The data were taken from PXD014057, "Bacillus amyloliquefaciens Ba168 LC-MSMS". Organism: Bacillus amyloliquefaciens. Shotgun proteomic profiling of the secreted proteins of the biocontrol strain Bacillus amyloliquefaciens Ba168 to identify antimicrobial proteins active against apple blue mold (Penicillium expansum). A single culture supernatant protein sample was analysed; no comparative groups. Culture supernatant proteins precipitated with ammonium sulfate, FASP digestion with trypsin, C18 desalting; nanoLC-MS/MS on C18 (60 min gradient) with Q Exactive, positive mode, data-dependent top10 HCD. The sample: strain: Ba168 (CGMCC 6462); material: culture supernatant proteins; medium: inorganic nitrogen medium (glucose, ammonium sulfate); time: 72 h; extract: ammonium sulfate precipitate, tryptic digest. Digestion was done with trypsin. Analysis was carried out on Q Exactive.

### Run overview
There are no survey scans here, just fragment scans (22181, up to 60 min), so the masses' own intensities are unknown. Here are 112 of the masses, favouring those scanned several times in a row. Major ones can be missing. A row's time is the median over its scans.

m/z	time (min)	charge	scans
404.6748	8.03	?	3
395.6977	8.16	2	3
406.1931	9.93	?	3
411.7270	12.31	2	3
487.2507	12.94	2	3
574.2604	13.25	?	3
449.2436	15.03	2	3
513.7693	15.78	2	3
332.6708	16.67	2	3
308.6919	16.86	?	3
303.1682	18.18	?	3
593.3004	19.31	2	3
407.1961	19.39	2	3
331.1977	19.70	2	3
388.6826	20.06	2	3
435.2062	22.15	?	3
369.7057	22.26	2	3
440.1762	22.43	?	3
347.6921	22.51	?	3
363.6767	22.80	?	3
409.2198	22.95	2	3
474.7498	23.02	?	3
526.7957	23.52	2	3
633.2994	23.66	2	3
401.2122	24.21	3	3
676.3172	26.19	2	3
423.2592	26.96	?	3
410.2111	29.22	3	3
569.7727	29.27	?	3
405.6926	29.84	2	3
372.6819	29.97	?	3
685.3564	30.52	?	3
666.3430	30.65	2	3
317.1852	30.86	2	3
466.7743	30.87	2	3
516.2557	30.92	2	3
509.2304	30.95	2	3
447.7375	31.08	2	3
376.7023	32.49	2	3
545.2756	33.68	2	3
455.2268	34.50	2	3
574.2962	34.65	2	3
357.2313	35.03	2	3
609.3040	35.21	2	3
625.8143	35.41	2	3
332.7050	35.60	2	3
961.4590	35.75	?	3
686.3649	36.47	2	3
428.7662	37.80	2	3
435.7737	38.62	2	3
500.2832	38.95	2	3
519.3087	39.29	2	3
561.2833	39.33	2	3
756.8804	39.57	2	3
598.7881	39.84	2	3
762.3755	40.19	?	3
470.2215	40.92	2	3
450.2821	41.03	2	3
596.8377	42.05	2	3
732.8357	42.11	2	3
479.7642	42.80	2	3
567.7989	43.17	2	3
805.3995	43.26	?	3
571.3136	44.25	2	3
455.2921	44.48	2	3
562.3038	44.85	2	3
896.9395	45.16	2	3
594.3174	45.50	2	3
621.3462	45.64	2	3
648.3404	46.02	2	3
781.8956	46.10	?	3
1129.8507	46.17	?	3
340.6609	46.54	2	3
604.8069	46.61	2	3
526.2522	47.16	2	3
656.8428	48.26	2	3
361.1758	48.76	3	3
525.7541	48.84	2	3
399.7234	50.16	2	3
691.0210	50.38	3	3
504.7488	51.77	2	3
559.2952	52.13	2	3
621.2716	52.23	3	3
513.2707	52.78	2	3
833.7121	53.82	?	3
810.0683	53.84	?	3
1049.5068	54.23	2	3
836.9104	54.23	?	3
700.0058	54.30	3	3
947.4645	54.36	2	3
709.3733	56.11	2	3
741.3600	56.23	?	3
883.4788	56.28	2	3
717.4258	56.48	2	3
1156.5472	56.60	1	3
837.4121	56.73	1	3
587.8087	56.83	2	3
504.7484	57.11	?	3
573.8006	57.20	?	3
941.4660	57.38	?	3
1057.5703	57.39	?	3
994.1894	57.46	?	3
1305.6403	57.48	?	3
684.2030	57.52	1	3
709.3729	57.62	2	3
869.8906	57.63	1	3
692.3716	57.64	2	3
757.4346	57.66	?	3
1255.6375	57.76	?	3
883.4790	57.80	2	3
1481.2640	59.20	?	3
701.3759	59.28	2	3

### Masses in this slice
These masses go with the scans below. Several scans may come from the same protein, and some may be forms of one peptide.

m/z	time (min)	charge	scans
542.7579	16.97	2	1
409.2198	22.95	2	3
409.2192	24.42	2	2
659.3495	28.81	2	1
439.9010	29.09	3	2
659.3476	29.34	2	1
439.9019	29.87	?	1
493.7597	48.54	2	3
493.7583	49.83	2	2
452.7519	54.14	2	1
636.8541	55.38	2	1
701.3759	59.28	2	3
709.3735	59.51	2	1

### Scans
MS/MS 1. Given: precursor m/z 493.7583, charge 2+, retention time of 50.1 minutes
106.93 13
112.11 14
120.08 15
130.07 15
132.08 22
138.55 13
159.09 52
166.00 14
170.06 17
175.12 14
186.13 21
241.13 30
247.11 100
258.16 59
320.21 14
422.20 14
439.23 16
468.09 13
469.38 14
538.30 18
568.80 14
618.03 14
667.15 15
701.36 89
Rank 1: WVYVYTR [high, 98%]
Source protein: Uncharacterized protein (Q70K07)
Peak identities:
159.09	imm(W)
175.12	y1
258.16	a2
422.20	y3-NH3
439.23	y3
538.30	y4
701.36	y5

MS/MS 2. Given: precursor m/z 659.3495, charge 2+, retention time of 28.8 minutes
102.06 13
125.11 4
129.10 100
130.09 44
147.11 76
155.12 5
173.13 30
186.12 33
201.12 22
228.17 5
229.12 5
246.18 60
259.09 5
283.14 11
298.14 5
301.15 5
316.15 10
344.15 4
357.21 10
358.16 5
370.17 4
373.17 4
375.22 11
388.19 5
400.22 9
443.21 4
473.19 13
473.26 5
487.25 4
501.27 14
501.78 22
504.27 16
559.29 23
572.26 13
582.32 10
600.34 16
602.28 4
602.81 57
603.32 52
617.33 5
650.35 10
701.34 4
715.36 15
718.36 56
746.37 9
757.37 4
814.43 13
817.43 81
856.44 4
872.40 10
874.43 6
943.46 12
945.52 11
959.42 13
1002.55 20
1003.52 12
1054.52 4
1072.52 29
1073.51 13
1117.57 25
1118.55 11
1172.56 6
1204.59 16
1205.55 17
Rank 1: LSDGKVDVEEVK [high, 99%]
Source protein: Uncharacterized protein (Q70K07)
Peak identities:
102.06	imm(E)
129.10	y1-H2O
130.09	y1-NH3
147.11	y1
173.13	a2
186.12	int(GK)
201.12	b2
228.17	y2-H2O
229.12	int(VE)
246.18	y2
259.09	int(EE)
298.14	b3-H2O
301.15	int(DGK)
316.15	b3
344.15	int(DVE)
357.21	y3-H2O
358.16	int(VEE)
373.17	b4
375.22	y3
388.19	int(SDGK)
400.22	y7-H2O^2
443.21	int(VDVE)
473.19	int(DVEE)
473.26	y8^2
501.27	b5
501.78	y9^2
504.27	y4
559.29	y10^2
582.32	b6-H2O
600.34	b6
602.81	y11^2
650.35	precursor-H2O^2
701.34	y6-NH3
715.36	b7
718.36	y6
814.43	b8
817.43	y7
943.46	b9
945.52	y8
1002.55	y9
1072.52	b10
1117.57	y10
1204.59	y11

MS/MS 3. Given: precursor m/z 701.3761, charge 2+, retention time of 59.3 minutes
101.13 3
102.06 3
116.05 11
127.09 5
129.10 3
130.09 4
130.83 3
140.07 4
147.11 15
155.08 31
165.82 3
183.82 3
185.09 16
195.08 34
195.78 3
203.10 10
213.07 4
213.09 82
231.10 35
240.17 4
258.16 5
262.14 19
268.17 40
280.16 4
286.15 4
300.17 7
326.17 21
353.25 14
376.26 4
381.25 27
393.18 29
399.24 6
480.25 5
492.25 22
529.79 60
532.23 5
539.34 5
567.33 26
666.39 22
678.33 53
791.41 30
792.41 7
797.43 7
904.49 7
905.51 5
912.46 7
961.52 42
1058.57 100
Rank 1: ETLPGLIWVMDK [high, 99%]
Source protein: Uncharacterized protein (Q70K07)
Peak identities:
102.06	a1
127.09	int(PG-CO)
129.10	y1-H2O
130.09	y1-NH3
147.11	y1
155.08	int(PG)
203.10	a2
213.09	b2-H2O
231.10	b2
258.16	int(WV-CO)
262.14	y2
268.17	int(LPG)
286.15	int(WV)
300.17	int(IW)
326.17	b3-H2O
381.25	int(LPGL)
393.18	y3
399.24	int(IWV)
480.25	b5-H2O
492.25	y4
529.79	y9^2
567.33	int(PGLIW)
666.39	int(PGLIWV)
678.33	y5
791.41	y6
904.49	y7
961.52	y8
1058.57	y9

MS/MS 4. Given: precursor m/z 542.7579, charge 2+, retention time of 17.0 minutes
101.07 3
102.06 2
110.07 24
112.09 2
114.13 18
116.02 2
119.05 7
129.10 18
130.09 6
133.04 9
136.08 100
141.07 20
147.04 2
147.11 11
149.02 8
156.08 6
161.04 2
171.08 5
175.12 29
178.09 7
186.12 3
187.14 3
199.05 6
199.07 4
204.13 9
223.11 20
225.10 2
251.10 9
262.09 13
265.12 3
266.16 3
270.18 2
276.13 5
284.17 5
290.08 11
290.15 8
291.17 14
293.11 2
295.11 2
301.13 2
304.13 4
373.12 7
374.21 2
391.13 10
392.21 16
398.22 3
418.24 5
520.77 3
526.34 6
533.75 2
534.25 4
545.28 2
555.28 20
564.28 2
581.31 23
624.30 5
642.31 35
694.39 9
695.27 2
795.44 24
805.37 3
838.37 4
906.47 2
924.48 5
Rank 1: C(cam)ETIYKDR [high, 99%]
Source protein: Uncharacterized protein (Q70K07)
Peak identities:
102.06	imm(E)
112.09	imm(R-NH3)
133.04	a1
136.08	imm(Y)
175.12	y1
262.09	a2
290.08	b2
290.15	y2
373.12	b3-H2O
391.13	b3
398.22	y6^2
418.24	y3
533.75	precursor-H2O^2
534.25	precursor-NH3^2
564.28	y4-NH3
581.31	y4
694.39	y5
795.44	y6
906.47	y7-H2O
924.48	y7

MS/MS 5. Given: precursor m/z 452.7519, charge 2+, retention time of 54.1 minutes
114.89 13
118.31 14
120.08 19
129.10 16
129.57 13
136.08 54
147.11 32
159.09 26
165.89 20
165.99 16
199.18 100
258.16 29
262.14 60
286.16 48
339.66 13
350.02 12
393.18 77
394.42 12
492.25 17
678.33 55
Compared with scan 3, this peptide measures about 497.25 Da lighter. The peaks in common include scan 3's y1, y2, y3, y4 and y5.
Rank 1: LIWVMDK [high, 99%]
Source protein: Uncharacterized protein (Q70K07)
Peak identities:
129.10	y1-H2O
147.11	y1
159.09	imm(W)
199.18	a2
258.16	int(WV-CO)
262.14	y2
286.16	int(WV)
393.18	y3
492.25	y4
678.33	y5

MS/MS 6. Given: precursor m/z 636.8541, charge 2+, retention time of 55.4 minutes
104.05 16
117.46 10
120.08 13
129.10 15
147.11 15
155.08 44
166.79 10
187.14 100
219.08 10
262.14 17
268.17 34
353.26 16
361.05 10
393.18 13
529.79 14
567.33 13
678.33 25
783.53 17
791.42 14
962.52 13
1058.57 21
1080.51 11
Compared with scan 3, the neutral mass is about 129.04 Da lighter. The peaks in common include that scan's y1, y2, y3, y5, y6, y9 and y9^2.
Rank 1: TLPGLIWVMDK [high, 99%]
Source protein: Uncharacterized protein (Q70K07)
Peak identities:
104.05	imm(M)
129.10	y1-H2O
147.11	y1
155.08	int(PG)
187.14	a2
262.14	y2
268.17	int(LPG)
393.18	y3
529.79	y9^2
567.33	int(PGLIW)
678.33	y5
791.42	y6
1058.57	y9

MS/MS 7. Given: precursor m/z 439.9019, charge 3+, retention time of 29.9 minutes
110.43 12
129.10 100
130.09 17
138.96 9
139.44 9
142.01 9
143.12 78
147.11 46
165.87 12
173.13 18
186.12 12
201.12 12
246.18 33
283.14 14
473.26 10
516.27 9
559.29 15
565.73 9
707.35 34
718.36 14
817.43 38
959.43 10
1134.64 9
Same neutral mass as scan 2, in a different charge state. Recurring here: scan 2's b2, y1, y2, y6, y7, y8^2 and y10^2.
Rank 1: LSDGKVDVEEVK [high, 99%]
Source protein: Uncharacterized protein (Q70K07)
Peak identities:
129.10	y1-H2O
130.09	y1-NH3
147.11	y1
173.13	a2
201.12	b2
246.18	y2
473.26	y8^2
559.29	y10^2
718.36	y6
817.43	y7

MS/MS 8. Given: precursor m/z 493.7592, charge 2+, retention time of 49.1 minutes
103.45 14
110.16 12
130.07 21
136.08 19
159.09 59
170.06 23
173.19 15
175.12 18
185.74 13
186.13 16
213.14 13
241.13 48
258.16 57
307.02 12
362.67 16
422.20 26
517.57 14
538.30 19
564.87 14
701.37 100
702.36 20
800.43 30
The same precursor as scan 1. Shared peaks include that scan's y1, y4 and y5.
Rank 1: WVYVYTR [high, 99%]
Source protein: Uncharacterized protein (Q70K07)
Peak identities:
136.08	imm(Y)
159.09	imm(W)
175.12	y1
258.16	a2
422.20	y3-NH3
538.30	y4
701.37	y5
800.43	y6

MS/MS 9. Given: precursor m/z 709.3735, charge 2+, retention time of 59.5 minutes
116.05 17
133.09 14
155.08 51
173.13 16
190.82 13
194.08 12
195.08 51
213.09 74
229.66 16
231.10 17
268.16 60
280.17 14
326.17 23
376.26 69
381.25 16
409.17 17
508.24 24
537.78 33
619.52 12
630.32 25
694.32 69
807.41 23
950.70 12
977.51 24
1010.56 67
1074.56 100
Against scan 3, the neutral mass is about 15.99 Da heavier. The peaks in common include scan 3's b2. Moved by the same mass: that scan's y3 to 409.17, y4 to 508.24, y5 to 694.32, y6 to 807.41, y8 to 977.51.
Rank 1: ETLPGLIWVM(ox)DK [high, 99%]
Source protein: Uncharacterized protein (Q70K07)
Peak identities:
155.08	int(PG)
213.09	b2-H2O
231.10	b2
268.16	int(LPG)
326.17	b3-H2O
381.25	int(LPGL)
409.17	y3
508.24	y4
537.78	y9^2
630.32	y5-CH4SO
694.32	y5
807.41	y6
977.51	y8
1010.56	y9-CH4SO
1074.56	y9

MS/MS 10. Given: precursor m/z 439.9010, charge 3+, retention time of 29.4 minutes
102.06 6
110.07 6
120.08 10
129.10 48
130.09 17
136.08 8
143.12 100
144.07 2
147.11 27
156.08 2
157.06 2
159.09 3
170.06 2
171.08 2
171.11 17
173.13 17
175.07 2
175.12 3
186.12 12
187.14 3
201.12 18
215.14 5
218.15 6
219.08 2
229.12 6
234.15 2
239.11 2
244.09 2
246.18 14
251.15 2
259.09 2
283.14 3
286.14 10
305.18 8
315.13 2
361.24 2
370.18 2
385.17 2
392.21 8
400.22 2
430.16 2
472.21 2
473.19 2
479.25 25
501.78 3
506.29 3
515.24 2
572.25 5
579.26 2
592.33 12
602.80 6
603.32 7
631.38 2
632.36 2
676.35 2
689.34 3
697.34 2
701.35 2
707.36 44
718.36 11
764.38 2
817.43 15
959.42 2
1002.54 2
Same precursor as scan 7. Shared peaks include scan 7's b2, y1, y2, y6 and y7.
Rank 1: LSDGKVDVEEVK [high, 99%]
Source protein: Uncharacterized protein (Q70K07)
Peak identities:
102.06	imm(E)
129.10	y1-H2O
130.09	y1-NH3
147.11	y1
173.13	a2
201.12	b2
246.18	y2
400.22	y7-H2O^2
473.19	int(DVEE)
501.78	y9^2
602.80	y11^2
697.34	b7-H2O
718.36	y6
817.43	y7
1002.54	y9

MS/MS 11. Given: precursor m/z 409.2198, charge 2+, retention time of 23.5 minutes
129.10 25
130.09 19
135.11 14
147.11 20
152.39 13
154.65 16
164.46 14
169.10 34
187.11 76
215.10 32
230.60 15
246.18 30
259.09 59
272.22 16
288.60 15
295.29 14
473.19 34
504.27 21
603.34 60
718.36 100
Compared with scan 10, this peptide measures about 500.26 Da lighter. The peaks in common include scan 10's y1, y2 and y6.
Rank 1: VDVEEVK [high, 99%]
Source protein: Uncharacterized protein (Q70K07)
Peak identities:
129.10	y1-H2O
130.09	y1-NH3
147.11	y1
187.11	a2
215.10	b2
246.18	y2
259.09	int(EE)
473.19	int(DVEE)
504.27	y4
603.34	y5
718.36	y6

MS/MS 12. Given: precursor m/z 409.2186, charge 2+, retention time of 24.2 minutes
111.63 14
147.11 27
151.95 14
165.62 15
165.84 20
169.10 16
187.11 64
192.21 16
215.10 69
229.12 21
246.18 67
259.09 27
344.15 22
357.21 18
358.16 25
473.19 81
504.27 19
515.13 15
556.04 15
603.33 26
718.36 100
The same precursor as scan 11. Recurring here: that scan's b2, y1, y2, y4, y5 and y6.
Rank 1: VDVEEVK [high, 99%]
Source protein: Uncharacterized protein (Q70K07)
Peak identities:
147.11	y1
187.11	a2
215.10	b2
229.12	int(VE)
246.18	y2
259.09	int(EE)
344.15	int(DVE)
357.21	y3-H2O
358.16	int(VEE)
473.19	int(DVEE)
504.27	y4
603.33	y5
718.36	y6

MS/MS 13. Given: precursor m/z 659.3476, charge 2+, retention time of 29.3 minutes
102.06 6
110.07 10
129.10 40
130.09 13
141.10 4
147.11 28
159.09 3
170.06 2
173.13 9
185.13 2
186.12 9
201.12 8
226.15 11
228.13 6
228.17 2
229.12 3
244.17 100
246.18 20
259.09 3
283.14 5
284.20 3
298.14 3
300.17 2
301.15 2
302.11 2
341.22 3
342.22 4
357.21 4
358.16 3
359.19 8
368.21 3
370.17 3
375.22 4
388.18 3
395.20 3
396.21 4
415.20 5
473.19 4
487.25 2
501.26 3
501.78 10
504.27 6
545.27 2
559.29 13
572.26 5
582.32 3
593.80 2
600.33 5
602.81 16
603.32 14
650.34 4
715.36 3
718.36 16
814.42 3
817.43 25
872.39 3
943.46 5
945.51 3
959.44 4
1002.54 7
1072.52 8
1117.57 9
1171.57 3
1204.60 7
Same neutral mass as scan 10, at another charge and at about the same time. The peaks in common include scan 10's b2, y1, y2, y6, y7, y9, y9^2 and y11^2.
Rank 1: LSDGKVDVEEVK [high, 99%]
Source protein: Uncharacterized protein (Q70K07)
Peak identities:
102.06	imm(E)
129.10	y1-H2O
130.09	y1-NH3
147.11	y1
173.13	a2
186.12	int(GK)
201.12	b2
228.17	y2-H2O
229.12	int(VE)
246.18	y2
259.09	int(EE)
298.14	b3-H2O
301.15	int(DGK)
357.21	y3-H2O
358.16	int(VEE)
375.22	y3
388.18	int(SDGK)
473.19	int(DVEE)
501.26	b5
501.78	y9^2
504.27	y4
559.29	y10^2
582.32	b6-H2O
593.80	y11-H2O^2
600.33	b6
602.81	y11^2
650.34	precursor-H2O^2
715.36	b7
718.36	y6
814.42	b8
817.43	y7
943.46	b9
945.51	y8
1002.54	y9
1072.52	b10
1117.57	y10
1171.57	b11
1204.60	y11

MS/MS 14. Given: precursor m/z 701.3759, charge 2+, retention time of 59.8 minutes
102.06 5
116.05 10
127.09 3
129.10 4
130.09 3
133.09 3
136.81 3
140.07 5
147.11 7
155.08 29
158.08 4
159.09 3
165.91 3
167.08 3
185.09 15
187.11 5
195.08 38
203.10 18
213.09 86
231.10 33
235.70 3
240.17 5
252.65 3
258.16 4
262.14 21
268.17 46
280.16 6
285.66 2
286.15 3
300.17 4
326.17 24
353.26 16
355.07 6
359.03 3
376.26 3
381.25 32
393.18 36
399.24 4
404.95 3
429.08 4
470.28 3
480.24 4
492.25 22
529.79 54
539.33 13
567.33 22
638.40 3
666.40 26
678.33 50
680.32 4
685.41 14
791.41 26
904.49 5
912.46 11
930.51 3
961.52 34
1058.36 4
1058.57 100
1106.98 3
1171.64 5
The same precursor as scan 3. The peaks in common include scan 3's y3, y4, y5, y6, y7, y8, y9 and y9^2.
Rank 1: ETLPGLIWVMDK [high, 99%]
Source protein: Uncharacterized protein (Q70K07)
Peak identities:
102.06	a1
127.09	int(PG-CO)
129.10	y1-H2O
130.09	y1-NH3
147.11	y1
155.08	int(PG)
159.09	imm(W)
203.10	a2
213.09	b2-H2O
231.10	b2
258.16	int(WV-CO)
262.14	y2
268.17	int(LPG)
286.15	int(WV)
300.17	int(IW)
326.17	b3-H2O
381.25	int(LPGL)
393.18	y3
399.24	int(IWV)
470.28	int(GLIW)
480.24	b5-H2O
492.25	y4
529.79	y9^2
567.33	int(PGLIW)
666.40	int(PGLIWV)
678.33	y5
791.41	y6
904.49	y7
961.52	y8
1058.57	y9
1171.64	y10

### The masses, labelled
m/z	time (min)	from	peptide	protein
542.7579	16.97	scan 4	C(cam)ETIYKDR	Uncharacterized protein (Q70K07)
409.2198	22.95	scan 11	VDVEEVK	Uncharacterized protein (Q70K07)
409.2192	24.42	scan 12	VDVEEVK	Uncharacterized protein (Q70K07)
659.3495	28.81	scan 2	LSDGKVDVEEVK	Uncharacterized protein (Q70K07)
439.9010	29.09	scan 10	LSDGKVDVEEVK	Uncharacterized protein (Q70K07)
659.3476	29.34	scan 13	LSDGKVDVEEVK	Uncharacterized protein (Q70K07)
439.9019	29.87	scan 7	LSDGKVDVEEVK	Uncharacterized protein (Q70K07)
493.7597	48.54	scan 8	WVYVYTR	Uncharacterized protein (Q70K07)
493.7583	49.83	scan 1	WVYVYTR	Uncharacterized protein (Q70K07)
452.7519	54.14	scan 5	LIWVMDK	Uncharacterized protein (Q70K07)
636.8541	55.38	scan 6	TLPGLIWVMDK	Uncharacterized protein (Q70K07)
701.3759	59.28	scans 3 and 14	ETLPGLIWVMDK	Uncharacterized protein (Q70K07)
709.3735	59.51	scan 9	ETLPGLIWVM(ox)DK	Uncharacterized protein (Q70K07)

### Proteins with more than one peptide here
- Scans 1, 2, 3, 4, 5, 6, 7, 8, 9, 10, 11, 12, 13 and 14: 7 peptides of Uncharacterized protein (Q70K07). These scans cover residues 43-54 and 72-98 of its 103 residues.